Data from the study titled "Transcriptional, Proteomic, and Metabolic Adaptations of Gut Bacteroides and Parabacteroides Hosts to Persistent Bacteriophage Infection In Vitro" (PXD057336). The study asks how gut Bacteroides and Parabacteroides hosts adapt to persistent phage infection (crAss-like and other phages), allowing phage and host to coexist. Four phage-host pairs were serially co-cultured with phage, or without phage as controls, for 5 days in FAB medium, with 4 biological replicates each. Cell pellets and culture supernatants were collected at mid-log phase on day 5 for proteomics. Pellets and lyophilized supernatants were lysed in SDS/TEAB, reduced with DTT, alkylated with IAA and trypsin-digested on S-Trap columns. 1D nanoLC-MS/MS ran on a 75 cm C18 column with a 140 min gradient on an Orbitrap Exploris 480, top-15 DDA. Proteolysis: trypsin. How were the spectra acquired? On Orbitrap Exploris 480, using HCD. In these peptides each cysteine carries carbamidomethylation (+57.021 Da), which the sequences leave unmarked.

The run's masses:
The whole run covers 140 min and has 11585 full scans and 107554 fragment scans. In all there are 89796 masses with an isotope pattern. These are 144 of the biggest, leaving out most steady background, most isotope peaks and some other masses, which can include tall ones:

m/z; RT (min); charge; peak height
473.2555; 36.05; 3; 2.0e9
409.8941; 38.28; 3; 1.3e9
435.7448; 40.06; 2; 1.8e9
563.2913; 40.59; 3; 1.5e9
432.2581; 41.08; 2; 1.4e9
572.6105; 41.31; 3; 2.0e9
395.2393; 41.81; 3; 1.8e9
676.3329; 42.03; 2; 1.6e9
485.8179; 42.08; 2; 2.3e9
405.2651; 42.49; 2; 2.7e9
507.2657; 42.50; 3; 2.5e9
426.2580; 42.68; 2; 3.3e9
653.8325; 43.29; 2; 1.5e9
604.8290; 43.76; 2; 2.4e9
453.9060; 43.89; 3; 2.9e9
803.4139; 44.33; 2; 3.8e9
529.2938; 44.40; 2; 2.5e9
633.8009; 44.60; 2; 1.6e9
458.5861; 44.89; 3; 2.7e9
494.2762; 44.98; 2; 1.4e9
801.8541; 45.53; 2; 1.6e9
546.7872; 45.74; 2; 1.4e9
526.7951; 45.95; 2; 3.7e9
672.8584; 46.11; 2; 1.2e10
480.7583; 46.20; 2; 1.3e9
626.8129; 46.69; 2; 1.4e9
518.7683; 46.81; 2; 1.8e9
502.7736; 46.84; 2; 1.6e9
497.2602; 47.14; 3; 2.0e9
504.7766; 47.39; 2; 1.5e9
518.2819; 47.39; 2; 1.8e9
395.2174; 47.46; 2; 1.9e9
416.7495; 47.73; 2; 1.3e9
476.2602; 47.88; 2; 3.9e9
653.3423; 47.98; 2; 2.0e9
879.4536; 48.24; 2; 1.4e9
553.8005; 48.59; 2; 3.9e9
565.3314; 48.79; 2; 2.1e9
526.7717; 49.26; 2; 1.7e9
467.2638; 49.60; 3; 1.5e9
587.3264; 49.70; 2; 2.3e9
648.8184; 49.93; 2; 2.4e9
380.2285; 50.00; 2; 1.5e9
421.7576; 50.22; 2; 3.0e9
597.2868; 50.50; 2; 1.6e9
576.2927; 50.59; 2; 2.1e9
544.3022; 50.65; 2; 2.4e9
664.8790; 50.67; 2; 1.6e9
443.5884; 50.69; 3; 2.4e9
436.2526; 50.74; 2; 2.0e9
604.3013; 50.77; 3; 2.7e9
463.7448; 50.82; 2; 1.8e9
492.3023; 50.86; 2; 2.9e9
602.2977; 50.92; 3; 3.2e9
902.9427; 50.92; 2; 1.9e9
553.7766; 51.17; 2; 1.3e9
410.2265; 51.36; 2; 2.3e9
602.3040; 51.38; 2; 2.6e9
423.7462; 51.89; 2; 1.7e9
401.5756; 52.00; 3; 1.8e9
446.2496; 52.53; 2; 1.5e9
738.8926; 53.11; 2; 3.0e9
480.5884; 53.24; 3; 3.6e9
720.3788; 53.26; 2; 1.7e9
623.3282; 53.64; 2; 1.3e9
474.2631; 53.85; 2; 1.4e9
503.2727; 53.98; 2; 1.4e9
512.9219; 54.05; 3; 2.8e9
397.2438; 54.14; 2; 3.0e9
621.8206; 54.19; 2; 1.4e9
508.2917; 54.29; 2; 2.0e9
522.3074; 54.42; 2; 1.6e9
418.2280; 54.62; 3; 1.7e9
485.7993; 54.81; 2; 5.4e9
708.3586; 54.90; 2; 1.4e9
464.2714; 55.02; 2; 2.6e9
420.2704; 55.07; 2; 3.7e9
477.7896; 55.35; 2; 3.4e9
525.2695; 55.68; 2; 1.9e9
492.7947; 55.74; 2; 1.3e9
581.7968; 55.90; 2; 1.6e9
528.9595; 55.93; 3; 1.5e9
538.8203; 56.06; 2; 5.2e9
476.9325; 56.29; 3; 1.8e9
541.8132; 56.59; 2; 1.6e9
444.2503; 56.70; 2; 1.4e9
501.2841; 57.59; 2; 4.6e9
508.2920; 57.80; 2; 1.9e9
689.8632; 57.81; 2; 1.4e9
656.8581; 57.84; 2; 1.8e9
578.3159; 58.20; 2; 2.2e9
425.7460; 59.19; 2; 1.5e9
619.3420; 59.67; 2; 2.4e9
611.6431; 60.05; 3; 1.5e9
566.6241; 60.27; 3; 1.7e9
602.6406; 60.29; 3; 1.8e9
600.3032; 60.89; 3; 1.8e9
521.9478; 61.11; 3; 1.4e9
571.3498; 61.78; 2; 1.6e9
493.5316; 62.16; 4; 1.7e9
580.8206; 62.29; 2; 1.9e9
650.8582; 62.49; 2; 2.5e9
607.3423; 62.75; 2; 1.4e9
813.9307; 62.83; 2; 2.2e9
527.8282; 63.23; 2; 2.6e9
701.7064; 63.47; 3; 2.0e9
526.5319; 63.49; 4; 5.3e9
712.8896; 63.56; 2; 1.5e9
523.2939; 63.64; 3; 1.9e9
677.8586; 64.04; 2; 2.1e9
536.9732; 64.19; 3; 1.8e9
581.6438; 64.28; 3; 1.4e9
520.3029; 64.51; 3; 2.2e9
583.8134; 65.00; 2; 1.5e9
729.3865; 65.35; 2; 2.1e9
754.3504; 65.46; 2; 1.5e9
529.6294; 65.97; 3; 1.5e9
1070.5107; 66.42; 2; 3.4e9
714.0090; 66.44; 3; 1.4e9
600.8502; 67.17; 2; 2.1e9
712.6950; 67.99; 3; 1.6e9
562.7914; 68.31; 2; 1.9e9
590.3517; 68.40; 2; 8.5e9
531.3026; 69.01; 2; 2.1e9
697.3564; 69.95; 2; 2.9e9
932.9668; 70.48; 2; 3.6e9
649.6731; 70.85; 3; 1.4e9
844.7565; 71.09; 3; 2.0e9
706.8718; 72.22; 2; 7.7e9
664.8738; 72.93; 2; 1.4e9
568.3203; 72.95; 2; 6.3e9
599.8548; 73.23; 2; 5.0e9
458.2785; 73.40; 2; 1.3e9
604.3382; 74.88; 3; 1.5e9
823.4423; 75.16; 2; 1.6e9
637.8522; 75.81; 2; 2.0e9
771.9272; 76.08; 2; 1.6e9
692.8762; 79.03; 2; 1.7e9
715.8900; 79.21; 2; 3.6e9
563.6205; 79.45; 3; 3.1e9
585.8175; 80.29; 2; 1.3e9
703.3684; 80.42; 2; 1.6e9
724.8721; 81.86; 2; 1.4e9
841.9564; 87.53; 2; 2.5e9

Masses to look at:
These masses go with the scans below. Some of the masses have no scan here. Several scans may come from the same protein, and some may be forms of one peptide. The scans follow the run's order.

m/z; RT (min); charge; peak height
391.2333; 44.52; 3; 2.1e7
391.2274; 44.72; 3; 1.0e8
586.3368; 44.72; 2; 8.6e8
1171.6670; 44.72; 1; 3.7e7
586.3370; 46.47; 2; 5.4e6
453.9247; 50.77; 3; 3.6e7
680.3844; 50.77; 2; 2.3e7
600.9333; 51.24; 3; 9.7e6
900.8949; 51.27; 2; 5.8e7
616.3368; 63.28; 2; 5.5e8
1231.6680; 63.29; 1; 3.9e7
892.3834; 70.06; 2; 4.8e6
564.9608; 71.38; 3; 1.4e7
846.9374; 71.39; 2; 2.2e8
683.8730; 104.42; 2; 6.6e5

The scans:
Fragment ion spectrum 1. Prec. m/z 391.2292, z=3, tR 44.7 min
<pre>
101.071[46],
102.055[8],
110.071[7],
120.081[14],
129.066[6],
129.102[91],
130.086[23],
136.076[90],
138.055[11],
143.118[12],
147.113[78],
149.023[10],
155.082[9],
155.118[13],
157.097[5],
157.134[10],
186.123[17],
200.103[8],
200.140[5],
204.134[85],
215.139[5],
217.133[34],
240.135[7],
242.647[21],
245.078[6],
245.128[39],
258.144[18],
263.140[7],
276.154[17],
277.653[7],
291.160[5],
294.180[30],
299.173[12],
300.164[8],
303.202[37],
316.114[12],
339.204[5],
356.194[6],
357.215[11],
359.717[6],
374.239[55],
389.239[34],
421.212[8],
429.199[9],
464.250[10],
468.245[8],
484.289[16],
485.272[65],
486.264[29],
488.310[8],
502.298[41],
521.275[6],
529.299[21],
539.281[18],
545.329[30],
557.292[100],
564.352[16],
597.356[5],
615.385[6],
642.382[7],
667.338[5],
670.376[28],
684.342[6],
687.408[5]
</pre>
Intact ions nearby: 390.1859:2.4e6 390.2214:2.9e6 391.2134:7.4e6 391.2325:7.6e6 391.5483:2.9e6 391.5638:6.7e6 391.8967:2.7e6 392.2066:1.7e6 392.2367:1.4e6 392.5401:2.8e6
Call: KLDEAIQAVGK
Chance of being right: 99%
Lower-ranked matches: none
Protein: OmpH family outer membrane protein (DWX27_18275, A0AAQ0RRN4, Bacteroides intestinalis)
Ions assigned:
m/z 147.113: y1 +K
m/z 204.134: y2 +G
m/z 303.202: y3 +V
m/z 374.239: y4 +A
m/z 502.298: y5 +Q
m/z 615.385: y6 +I
m/z 357.215: b3 +KLD
m/z 557.292: b5 +EA
m/z 670.376: b6 +I
m/z 129.102: y1-18
m/z 130.086: y1-17
m/z 186.123: y2-18
m/z 485.272: y5-17
m/z 339.204: b3-18
m/z 468.245: b4-18
m/z 539.281: b5-18
m/z 529.299: a5
m/z 642.382: a6
m/z 157.097: int. VG
m/z 200.103: int. QA
m/z 245.078: int. DE
m/z 299.173: int. QAV
m/z 316.114: int. DEA
m/z 356.194: int. QAVG
m/z 429.199: int. LDEA
m/z 101.071: Q immonium
m/z 102.055: E immonium
Likely co-fragmented peptide: AKYTYGVLEK/3 at m/z 391.22, with b2 200.140, y2 276.154, y3 389.239, b4 464.250, y4 488.310, y5 545.329

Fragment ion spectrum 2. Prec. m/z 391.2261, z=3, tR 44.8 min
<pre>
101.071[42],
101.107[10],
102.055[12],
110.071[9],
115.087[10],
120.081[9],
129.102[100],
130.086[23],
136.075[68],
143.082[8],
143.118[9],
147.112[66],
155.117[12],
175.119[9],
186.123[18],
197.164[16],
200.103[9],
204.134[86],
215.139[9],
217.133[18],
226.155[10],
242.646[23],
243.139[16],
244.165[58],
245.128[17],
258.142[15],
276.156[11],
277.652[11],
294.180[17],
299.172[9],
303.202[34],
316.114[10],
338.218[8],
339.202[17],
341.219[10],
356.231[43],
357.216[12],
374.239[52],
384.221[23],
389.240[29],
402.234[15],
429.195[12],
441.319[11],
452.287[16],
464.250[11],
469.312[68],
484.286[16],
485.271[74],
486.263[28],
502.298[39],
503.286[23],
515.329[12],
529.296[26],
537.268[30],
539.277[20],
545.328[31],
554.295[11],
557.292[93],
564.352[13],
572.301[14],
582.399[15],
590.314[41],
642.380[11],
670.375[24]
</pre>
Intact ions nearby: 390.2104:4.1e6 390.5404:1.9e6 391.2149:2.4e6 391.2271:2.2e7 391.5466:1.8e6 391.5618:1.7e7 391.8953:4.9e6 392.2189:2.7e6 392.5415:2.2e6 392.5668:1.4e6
The same precursor as scan 1 and at about the same time. Shared peaks include scan 1's b3, b5, b6, y1, y2, y3, y4 and y5.
Call: KLDEAIQAVGK
Chance of being right: 99%
Lower-ranked matches: none
Protein: OmpH family outer membrane protein (DWX27_18275, A0AAQ0RRN4, Bacteroides intestinalis)
Ions assigned:
m/z 147.112: y1 +K
m/z 204.134: y2 +G
m/z 303.202: y3 +V
m/z 374.239: y4 +A
m/z 502.298: y5 +Q
m/z 357.216: b3 +KLD
m/z 557.292: b5 +EA
m/z 670.375: b6 +I
m/z 129.102: y1-18
m/z 130.086: y1-17
m/z 186.123: y2-18
m/z 356.231: y4-18
m/z 485.271: y5-17
m/z 243.139: y5-17(2+)
m/z 339.202: b3-18
m/z 539.277: b5-18
m/z 101.107: a1
m/z 529.296: a5
m/z 642.380: a6
m/z 299.172: int. QAV
m/z 316.114: int. DEA
m/z 384.221: int. AIQA
m/z 429.195: int. LDEA
m/z 101.071: Q immonium
m/z 102.055: E immonium

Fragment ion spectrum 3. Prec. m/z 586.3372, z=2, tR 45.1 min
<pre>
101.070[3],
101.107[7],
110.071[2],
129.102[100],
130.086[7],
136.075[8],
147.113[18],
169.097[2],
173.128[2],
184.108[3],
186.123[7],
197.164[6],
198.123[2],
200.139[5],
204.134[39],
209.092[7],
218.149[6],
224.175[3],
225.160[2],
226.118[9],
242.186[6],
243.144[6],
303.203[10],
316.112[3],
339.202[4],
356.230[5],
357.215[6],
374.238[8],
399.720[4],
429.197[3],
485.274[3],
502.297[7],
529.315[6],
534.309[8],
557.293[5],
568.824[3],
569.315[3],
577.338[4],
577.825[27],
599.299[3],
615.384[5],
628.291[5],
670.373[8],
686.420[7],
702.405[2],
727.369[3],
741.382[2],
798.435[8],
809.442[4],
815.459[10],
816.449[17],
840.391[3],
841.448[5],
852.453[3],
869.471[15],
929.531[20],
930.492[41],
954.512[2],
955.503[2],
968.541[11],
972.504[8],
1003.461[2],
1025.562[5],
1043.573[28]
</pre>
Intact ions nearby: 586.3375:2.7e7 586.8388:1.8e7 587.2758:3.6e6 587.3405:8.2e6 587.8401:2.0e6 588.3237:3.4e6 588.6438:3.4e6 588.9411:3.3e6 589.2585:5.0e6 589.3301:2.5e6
The same neutral mass as scan 2, in a different charge state and at about the same time. The peaks in common include scan 2's b3, b5, b6, y1, y2, y3, y4 and y5.
Call: KLDEAIQAVGK
Chance of being right: 99%
Lower-ranked matches: none
Protein: OmpH family outer membrane protein (DWX27_18275, A0AAQ0RRN4, Bacteroides intestinalis)
Ions assigned:
m/z 147.113: y1 +K
m/z 204.134: y2 +G
m/z 303.203: y3 +V
m/z 374.238: y4 +A
m/z 502.297: y5 +Q
m/z 615.384: y6 +I
m/z 686.420: y7 +A
m/z 815.459: y8 +E
m/z 930.492: y9 +D
m/z 1043.573: y10 +L
m/z 242.186: b2 +KL
m/z 357.215: b3 +D
m/z 557.293: b5 +EA
m/z 670.373: b6 +I
m/z 798.435: b7 +Q
m/z 399.720: b7(2+)
m/z 869.471: b8 +A
m/z 968.541: b9 +V
m/z 1025.562: b10 +G
m/z 129.102: y1-18
m/z 130.086: y1-17
m/z 186.123: y2-18
m/z 356.230: y4-18
m/z 485.274: y5-17
m/z 224.175: b2-18
m/z 225.160: b2-17
m/z 339.202: b3-18
m/z 852.453: b8-17
m/z 101.107: a1
m/z 577.338: p-18(2+)
m/z 577.825: p-17(2+)
m/z 316.112: int. DEA
m/z 429.197: int. LDEA
m/z 101.070: Q immonium

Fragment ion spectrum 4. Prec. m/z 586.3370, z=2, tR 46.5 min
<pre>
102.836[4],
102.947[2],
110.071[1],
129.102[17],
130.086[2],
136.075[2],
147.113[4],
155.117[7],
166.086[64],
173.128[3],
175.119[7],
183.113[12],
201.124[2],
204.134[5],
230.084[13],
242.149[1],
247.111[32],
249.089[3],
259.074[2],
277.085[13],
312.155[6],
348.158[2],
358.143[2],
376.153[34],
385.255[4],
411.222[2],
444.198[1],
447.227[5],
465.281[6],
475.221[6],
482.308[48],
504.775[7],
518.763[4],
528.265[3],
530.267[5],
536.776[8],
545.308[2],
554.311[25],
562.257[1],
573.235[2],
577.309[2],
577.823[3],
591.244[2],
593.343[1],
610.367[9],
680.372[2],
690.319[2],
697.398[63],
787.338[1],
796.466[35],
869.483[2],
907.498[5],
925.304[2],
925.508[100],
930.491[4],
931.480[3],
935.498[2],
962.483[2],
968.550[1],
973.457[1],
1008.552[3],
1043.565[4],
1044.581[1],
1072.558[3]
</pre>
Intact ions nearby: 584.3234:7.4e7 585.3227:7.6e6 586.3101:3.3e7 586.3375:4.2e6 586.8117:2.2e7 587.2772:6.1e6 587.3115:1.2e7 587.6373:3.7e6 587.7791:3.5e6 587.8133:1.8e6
Same precursor as scan 3. The peaks in common include scan 3's b8, b9, y1, y2, y9 and y10.
Call: KLDEAIQAVGK
Chance of being right: 90%
Lower-ranked matches: none
Protein: OmpH family outer membrane protein (DWX27_18275, A0AAQ0RRN4, Bacteroides intestinalis)
Ions assigned:
m/z 147.113: y1 +K
m/z 204.134: y2 +G
m/z 930.491: y9
m/z 1043.565: y10 +L
m/z 869.483: b8
m/z 968.550: b9 +V
m/z 129.102: y1-18
m/z 130.086: y1-17
m/z 1008.552: b10-17
m/z 504.775: b10-17(2+)
m/z 577.823: p-17(2+)
Likely co-fragmented peptide: VM[+15.9949]EVSQPPIR/2 at m/z 586.31, with y1 175.119, b2 247.111, b3 376.153, y3 385.255, b4 475.221, y4 482.308, b5 562.257, y5 610.367, y6 697.398, y7 796.466, y8 925.508

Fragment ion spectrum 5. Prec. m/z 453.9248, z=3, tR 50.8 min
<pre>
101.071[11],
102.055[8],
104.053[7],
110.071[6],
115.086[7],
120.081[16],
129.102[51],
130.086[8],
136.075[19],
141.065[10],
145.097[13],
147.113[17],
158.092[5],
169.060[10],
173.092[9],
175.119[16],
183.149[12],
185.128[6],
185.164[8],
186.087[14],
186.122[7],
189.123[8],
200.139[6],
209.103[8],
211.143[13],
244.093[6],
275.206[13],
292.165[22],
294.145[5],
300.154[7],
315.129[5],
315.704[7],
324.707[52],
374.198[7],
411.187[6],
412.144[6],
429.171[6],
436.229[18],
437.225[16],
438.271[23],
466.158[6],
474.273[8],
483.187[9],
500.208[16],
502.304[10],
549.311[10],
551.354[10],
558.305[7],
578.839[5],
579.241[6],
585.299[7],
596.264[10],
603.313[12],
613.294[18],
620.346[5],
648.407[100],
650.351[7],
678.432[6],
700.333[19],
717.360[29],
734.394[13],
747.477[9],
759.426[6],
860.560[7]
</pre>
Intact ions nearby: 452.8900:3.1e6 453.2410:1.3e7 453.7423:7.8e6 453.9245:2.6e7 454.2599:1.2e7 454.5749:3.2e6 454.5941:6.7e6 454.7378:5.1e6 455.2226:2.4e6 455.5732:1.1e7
Call: ANQDALVPIYKK
Chance of being right: 99%
Lower-ranked matches: none
Protein: OmpH family outer membrane protein (DWX27_18275, A0AAQ0RRN4, Bacteroides intestinalis)
Ions assigned:
m/z 147.113: y1 +K
m/z 275.206: y2 +K
m/z 438.271: y3 +Y
m/z 551.354: y4 +I
m/z 648.407: y5 +P
m/z 324.707: y5(2+)
m/z 747.477: y6 +V
m/z 860.560: y7 +L
m/z 186.087: b2 +AN
m/z 429.171: b4 +QD
m/z 500.208: b5 +A
m/z 613.294: b6 +L
m/z 129.102: y1-18
m/z 130.086: y1-17
m/z 578.839: y10-18(2+)
m/z 169.060: b2-17
m/z 412.144: b4-17
m/z 483.187: b5-17
m/z 596.264: b6-17
m/z 158.092: a2
m/z 585.299: a6
m/z 183.149: int. PI-28
m/z 185.128: int. AL
m/z 211.143: int. PI
m/z 244.093: int. QD
m/z 292.165: int. YK
m/z 300.154: int. DAL
m/z 315.129: int. QDA
m/z 502.304: int. PIYK
m/z 101.071: Q immonium
m/z 136.075: Y immonium

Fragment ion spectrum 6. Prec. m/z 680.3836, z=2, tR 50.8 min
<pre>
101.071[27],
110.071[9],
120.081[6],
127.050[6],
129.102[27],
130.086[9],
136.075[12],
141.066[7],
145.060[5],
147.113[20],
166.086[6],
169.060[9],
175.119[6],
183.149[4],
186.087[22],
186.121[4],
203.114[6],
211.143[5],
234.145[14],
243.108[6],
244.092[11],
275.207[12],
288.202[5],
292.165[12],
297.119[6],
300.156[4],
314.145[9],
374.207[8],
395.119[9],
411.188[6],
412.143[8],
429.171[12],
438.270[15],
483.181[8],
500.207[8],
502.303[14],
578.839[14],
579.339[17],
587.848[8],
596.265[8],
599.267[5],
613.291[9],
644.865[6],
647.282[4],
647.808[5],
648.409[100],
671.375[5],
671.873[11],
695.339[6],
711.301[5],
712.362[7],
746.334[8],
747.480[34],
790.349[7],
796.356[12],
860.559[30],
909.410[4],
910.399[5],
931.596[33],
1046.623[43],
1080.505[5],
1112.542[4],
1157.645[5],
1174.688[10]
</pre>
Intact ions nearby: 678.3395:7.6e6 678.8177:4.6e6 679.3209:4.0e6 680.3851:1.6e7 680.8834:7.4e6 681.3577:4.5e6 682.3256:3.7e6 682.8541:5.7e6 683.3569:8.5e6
Same neutral mass as scan 5, in a different charge state and at about the same time. Shared peaks include scan 5's b5, b6, y1, y2, y3, y5, y6 and y7.
Call: ANQDALVPIYKK
Chance of being right: 99%
Lower-ranked matches: none
Protein: OmpH family outer membrane protein (DWX27_18275, A0AAQ0RRN4, Bacteroides intestinalis)
Ions assigned:
m/z 147.113: y1 +K
m/z 275.207: y2 +K
m/z 438.270: y3 +Y
m/z 648.409: y5 +PI
m/z 747.480: y6 +V
m/z 860.559: y7 +L
m/z 931.596: y8 +A
m/z 1046.623: y9 +D
m/z 1174.688: y10 +Q
m/z 587.848: y10(2+)
m/z 644.865: y11(2+) +N
m/z 186.087: b2 +AN
m/z 314.145: b3 +Q
m/z 429.171: b4 +D
m/z 500.207: b5 +A
m/z 613.291: b6 +L
m/z 712.362: b7 +V
m/z 129.102: y1-18
m/z 130.086: y1-17
m/z 1157.645: y10-17
m/z 578.839: y10-18(2+)
m/z 169.060: b2-17
m/z 297.119: b3-17
m/z 412.143: b4-17
m/z 483.181: b5-17
m/z 596.265: b6-17
m/z 695.339: b7-17
m/z 671.375: p-18(2+)
m/z 671.873: p-17(2+)
m/z 183.149: int. PI-28
m/z 211.143: int. PI
m/z 243.108: int. NQ
m/z 244.092: int. QD
m/z 292.165: int. YK
m/z 300.156: int. DAL
m/z 374.207: int. PIY
m/z 502.303: int. PIYK
m/z 101.071: Q immonium
m/z 136.075: Y immonium
m/z 579.339: y10-18(2+) isotope

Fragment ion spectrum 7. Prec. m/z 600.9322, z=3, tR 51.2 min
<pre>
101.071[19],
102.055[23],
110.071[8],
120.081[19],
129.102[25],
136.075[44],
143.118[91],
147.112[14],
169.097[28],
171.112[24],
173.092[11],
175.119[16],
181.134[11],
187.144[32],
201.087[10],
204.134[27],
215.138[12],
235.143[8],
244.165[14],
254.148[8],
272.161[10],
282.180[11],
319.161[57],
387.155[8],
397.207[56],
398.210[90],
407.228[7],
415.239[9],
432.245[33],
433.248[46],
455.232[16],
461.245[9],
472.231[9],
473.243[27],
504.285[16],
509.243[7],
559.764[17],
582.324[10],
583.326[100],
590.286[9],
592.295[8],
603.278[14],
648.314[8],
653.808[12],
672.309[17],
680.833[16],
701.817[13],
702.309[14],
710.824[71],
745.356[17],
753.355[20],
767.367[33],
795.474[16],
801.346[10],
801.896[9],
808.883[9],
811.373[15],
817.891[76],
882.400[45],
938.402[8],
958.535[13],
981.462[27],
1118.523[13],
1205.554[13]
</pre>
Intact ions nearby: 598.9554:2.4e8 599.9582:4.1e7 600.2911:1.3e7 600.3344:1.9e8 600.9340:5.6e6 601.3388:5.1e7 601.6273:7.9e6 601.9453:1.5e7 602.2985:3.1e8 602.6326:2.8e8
Call: QEEFQQEAYQNMQK
Chance of being right: 90%
Lower-ranked matches: none
Protein: OmpH family outer membrane protein (DWX27_18275, A0AAQ0RRN4, Bacteroides intestinalis)
Ions assigned:
m/z 147.112: y1 +K
m/z 648.314: y5
m/z 811.373: y6 +Y
m/z 882.400: y7 +A
m/z 387.155: b3 +QEE
m/z 129.102: y1-18
m/z 101.071: a1
m/z 102.055: E immonium
m/z 120.081: F immonium
m/z 136.075: Y immonium

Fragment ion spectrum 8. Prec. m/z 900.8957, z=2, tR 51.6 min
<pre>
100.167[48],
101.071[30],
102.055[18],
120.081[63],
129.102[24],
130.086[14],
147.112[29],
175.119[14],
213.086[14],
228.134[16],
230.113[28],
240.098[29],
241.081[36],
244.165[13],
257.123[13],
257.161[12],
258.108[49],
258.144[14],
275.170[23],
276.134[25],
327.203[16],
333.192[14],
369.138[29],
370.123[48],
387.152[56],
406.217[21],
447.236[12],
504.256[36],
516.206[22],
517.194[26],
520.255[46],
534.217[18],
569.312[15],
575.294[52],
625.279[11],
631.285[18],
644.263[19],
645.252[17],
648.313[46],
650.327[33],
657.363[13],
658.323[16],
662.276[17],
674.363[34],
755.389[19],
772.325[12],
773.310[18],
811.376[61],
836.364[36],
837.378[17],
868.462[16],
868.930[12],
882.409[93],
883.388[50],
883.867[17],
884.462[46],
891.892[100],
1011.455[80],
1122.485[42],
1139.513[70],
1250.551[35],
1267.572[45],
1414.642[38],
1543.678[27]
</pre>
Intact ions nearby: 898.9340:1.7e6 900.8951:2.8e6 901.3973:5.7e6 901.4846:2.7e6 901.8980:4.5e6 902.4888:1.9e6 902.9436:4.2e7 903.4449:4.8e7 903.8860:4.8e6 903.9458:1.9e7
The same neutral mass as scan 7, in a different charge state and at about the same time. Recurring here: scan 7's b3, y1, y5, y6 and y7.
Call: QEEFQQEAYQNMQK
Chance of being right: 99%
Lower-ranked matches: none
Protein: OmpH family outer membrane protein (DWX27_18275, A0AAQ0RRN4, Bacteroides intestinalis)
Ions assigned:
m/z 147.112: y1 +K
m/z 275.170: y2 +Q
m/z 520.255: y4 +NM
m/z 648.313: y5 +Q
m/z 811.376: y6 +Y
m/z 882.409: y7 +A
m/z 1011.455: y8 +E
m/z 1139.513: y9 +Q
m/z 1267.572: y10 +Q
m/z 1414.642: y11 +F
m/z 1543.678: y12 +E
m/z 258.108: b2 +QE
m/z 387.152: b3 +E
m/z 534.217: b4 +F
m/z 662.276: b5 +Q
m/z 129.102: y1-18
m/z 130.086: y1-17
m/z 257.161: y2-18
m/z 258.144: y2-17
m/z 631.285: y5-17
m/z 1122.485: y9-17
m/z 1250.551: y10-17
m/z 625.279: y10-18(2+)
m/z 240.098: b2-18
m/z 241.081: b2-17
m/z 369.138: b3-18
m/z 370.123: b3-17
m/z 516.206: b4-18
m/z 517.194: b4-17
m/z 644.263: b5-18
m/z 645.252: b5-17
m/z 772.325: b6-18
m/z 773.310: b6-17
m/z 101.071: a1
m/z 230.113: a2
m/z 891.892: p-18(2+)
m/z 257.123: int. QQ
m/z 276.134: int. FQ
m/z 102.055: E immonium
m/z 120.081: F immonium

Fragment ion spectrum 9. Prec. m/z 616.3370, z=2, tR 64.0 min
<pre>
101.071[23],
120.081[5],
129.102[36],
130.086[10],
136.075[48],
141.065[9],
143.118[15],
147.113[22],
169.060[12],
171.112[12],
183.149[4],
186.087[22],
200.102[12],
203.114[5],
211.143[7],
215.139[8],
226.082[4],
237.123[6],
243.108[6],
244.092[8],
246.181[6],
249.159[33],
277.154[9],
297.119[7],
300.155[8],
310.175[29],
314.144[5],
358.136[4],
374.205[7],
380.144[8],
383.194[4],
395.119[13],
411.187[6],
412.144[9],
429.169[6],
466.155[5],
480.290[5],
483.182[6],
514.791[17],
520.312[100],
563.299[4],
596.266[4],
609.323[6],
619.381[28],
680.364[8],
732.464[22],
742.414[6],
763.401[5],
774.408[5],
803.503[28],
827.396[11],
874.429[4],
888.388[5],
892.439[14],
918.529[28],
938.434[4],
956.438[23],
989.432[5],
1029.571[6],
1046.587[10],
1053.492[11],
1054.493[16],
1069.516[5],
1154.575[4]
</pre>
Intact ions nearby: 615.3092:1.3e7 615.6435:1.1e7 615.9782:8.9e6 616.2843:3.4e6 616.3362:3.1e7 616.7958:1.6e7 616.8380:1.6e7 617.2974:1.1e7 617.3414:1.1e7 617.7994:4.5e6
Relative to scan 5, this peptide measures about 128.09 Da lighter. Shared peaks include that scan's b2, b4 and y1. Moved by the same mass: that scan's y3 to 310.175 (y2 here), y5 to 520.312 (y4 here), y6 to 619.381 (y5 here), y7 to 732.464 (y6 here).
Call: ANQDALVPIYK
Chance of being right: 99%
Lower-ranked matches: none
Protein: OmpH family outer membrane protein (DWX27_18275, A0AAQ0RRN4, Bacteroides intestinalis)
Ions assigned:
m/z 147.113: y1 +K
m/z 310.175: y2 +Y
m/z 520.312: y4 +PI
m/z 619.381: y5 +V
m/z 732.464: y6 +L
m/z 803.503: y7 +A
m/z 918.529: y8 +D
m/z 1046.587: y9 +Q
m/z 186.087: b2 +AN
m/z 314.144: b3 +Q
m/z 429.169: b4 +D
m/z 129.102: y1-18
m/z 130.086: y1-17
m/z 514.791: y9-18(2+)
m/z 169.060: b2-17
m/z 297.119: b3-17
m/z 412.144: b4-17
m/z 483.182: b5-17
m/z 596.266: b6-17
m/z 183.149: int. PI-28
m/z 211.143: int. PI
m/z 243.108: int. NQ
m/z 244.092: int. QD
m/z 300.155: int. DAL
m/z 358.136: int. NQD
m/z 374.205: int. PIY
m/z 101.071: Q immonium
m/z 136.075: Y immonium
Likely co-fragmented peptide: YLEM[+15.9949]AEGYIK/2 at m/z 616.80, with b2 277.154, y5 609.323, y6 680.364, y7 827.396, y8 956.438, y9 1069.516

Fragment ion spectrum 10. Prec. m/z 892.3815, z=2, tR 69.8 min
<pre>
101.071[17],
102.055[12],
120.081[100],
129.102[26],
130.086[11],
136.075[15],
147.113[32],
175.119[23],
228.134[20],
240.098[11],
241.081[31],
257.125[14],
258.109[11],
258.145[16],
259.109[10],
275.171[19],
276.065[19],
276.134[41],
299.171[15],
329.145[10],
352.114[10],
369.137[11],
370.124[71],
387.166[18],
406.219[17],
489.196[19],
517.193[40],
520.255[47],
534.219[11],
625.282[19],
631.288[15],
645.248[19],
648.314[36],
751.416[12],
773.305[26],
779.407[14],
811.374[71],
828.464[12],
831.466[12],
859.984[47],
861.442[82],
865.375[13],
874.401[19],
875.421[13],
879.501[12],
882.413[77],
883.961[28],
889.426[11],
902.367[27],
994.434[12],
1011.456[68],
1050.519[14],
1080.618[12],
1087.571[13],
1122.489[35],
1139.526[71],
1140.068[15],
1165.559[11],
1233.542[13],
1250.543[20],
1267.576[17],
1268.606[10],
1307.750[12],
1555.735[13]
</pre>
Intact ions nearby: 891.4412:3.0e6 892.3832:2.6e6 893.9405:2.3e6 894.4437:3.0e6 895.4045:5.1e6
Relative to scan 7, this peptide measures about 17.03 Da lighter. Shared peaks include that scan's y1, y5, y6 and y7. Shifted by that mass: scan 7's b3 to 370.124.
Call: [-17.0265]-QEEFQQEAYQNMQK
Chance of being right: 99%
Lower-ranked matches: none
Protein: OmpH family outer membrane protein (DWX27_18275, A0AAQ0RRN4, Bacteroides intestinalis)
Ions assigned:
m/z 147.113: y1 +K
m/z 275.171: y2 +Q
m/z 520.255: y4 +NM
m/z 648.314: y5 +Q
m/z 811.374: y6 +Y
m/z 882.413: y7 +A
m/z 1011.456: y8 +E
m/z 1139.526: y9 +Q
m/z 1267.576: y10 +Q
m/z 241.081: b2 +[-17.0265]-QE
m/z 370.124: b3 +E
m/z 517.193: b4 +F
m/z 645.248: b5 +Q
m/z 773.305: b6 +Q
m/z 129.102: y1-18
m/z 130.086: y1-17
m/z 258.145: y2-17
m/z 631.288: y5-17
m/z 994.434: y8-17
m/z 1122.489: y9-17
m/z 1250.543: y10-17
m/z 625.282: y10-18(2+)
m/z 352.114: b3-18
m/z 489.196: a4
m/z 240.098: int. QE-18
m/z 257.125: int. QQ
m/z 258.109: int. QE
m/z 276.134: int. FQ
m/z 329.145: int. QEA
m/z 534.219: int. EEFQ
m/z 101.071: Q immonium
m/z 102.055: E immonium
m/z 120.081: F immonium
m/z 136.075: Y immonium

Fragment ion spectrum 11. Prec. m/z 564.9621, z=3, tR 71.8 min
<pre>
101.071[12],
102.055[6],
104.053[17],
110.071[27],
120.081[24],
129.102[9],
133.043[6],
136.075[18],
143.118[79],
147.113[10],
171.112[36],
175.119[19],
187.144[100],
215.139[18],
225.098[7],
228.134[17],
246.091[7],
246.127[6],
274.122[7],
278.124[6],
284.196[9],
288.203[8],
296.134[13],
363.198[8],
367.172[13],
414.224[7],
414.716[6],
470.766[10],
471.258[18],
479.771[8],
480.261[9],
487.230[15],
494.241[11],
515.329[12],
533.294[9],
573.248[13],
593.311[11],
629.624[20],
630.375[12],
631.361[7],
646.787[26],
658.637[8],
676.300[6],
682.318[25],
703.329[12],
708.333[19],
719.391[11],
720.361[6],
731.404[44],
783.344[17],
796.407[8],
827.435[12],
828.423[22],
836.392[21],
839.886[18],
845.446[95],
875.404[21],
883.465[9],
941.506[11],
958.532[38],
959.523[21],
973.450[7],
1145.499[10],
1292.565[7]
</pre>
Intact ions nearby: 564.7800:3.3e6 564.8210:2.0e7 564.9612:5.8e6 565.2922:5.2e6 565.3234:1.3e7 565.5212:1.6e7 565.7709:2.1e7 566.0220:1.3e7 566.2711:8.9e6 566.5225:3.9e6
Call: TPIPYVSSESVDVTAK
Chance of being right: 90%
Lower-ranked matches: none
Protein: OmpH family outer membrane protein (DWX27_18275, A0AAQ0RRN4, Bacteroides intestinalis)
Ions assigned:
m/z 147.113: y1 +K
m/z 533.294: y5
m/z 719.391: y7 +SV
m/z 796.407: y15(2+)
m/z 845.446: b8
m/z 129.102: y1-18
m/z 827.435: b8-18
m/z 171.112: a2
m/z 284.196: a3
m/z 102.055: E immonium
m/z 136.075: Y immonium
Likely co-fragmented peptide: TLASHALCIFGDHQDVMSTR/4 at m/z 565.52, with y1 175.119, b2 215.139, y3 363.198, y4 494.241, y6 708.333, y7 836.392, y8 973.450, y10 1145.499, y11 1292.565

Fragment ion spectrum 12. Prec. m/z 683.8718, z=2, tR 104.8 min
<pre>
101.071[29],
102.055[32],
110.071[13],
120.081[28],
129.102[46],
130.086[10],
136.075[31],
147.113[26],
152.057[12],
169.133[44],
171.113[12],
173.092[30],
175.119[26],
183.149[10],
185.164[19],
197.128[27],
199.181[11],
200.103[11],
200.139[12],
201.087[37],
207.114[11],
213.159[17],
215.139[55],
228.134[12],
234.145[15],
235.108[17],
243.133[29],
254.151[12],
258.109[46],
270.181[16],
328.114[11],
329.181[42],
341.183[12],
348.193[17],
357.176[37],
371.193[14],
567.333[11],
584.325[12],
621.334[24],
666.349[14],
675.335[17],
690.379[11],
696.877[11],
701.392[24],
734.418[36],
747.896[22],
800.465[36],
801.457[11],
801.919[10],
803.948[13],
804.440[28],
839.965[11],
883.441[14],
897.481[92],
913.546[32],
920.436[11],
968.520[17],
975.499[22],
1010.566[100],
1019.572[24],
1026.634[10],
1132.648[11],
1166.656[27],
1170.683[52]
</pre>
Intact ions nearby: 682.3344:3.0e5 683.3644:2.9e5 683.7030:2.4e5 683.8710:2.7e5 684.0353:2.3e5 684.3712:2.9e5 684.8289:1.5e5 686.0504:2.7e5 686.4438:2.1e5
Call: AEGVIYIFDLAR
Chance of being right: 99%
Lower-ranked matches: none
Protein: OmpH family outer membrane protein (DWX27_18275, A0AAQ0RRN4, Bacteroides intestinalis)
Ions assigned:
m/z 175.119: y1 +R
m/z 621.334: y5
m/z 734.418: y6 +I
m/z 897.481: y7 +Y
m/z 1010.566: y8 +I
m/z 1166.656: y10 +GV
m/z 201.087: b2 +AE
m/z 258.109: b3 +G
m/z 357.176: b4 +V
m/z 173.092: a2
m/z 329.181: a4
m/z 270.181: int. GVI
m/z 102.055: E immonium
m/z 120.081: F immonium
m/z 136.075: Y immonium

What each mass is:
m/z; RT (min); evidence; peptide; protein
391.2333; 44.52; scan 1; KLDEAIQAVGK; OmpH family outer membrane protein (A0AAQ0RRN4)
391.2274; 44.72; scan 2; KLDEAIQAVGK; OmpH family outer membrane protein (A0AAQ0RRN4)
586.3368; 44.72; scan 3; KLDEAIQAVGK; OmpH family outer membrane protein (A0AAQ0RRN4)
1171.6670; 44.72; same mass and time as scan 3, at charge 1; KLDEAIQAVGK; OmpH family outer membrane protein (A0AAQ0RRN4)
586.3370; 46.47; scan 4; KLDEAIQAVGK; OmpH family outer membrane protein (A0AAQ0RRN4)
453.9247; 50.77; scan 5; ANQDALVPIYKK; OmpH family outer membrane protein (A0AAQ0RRN4)
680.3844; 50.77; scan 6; ANQDALVPIYKK; OmpH family outer membrane protein (A0AAQ0RRN4)
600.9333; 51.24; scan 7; QEEFQQEAYQNMQK; OmpH family outer membrane protein (A0AAQ0RRN4)
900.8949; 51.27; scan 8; QEEFQQEAYQNMQK; OmpH family outer membrane protein (A0AAQ0RRN4)
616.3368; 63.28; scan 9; ANQDALVPIYK; OmpH family outer membrane protein (A0AAQ0RRN4)
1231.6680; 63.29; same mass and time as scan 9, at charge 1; ANQDALVPIYK; OmpH family outer membrane protein (A0AAQ0RRN4)
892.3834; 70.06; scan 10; [-17.0265]-QEEFQQEAYQNMQK; OmpH family outer membrane protein (A0AAQ0RRN4)
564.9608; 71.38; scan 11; TPIPYVSSESVDVTAK; OmpH family outer membrane protein (A0AAQ0RRN4)
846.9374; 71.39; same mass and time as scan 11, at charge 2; TPIPYVSSESVDVTAK; OmpH family outer membrane protein (A0AAQ0RRN4)
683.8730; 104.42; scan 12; AEGVIYIFDLAR; OmpH family outer membrane protein (A0AAQ0RRN4)

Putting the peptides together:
- Scans 1, 2, 3, 4, 5, 6, 7, 8, 9, 10, 11 and 12: 6 peptides of OmpH family outer membrane protein (DWX27_18275, A0AAQ0RRN4, Bacteroides intestinalis). These scans cover residues 96-159 of its 167 residues.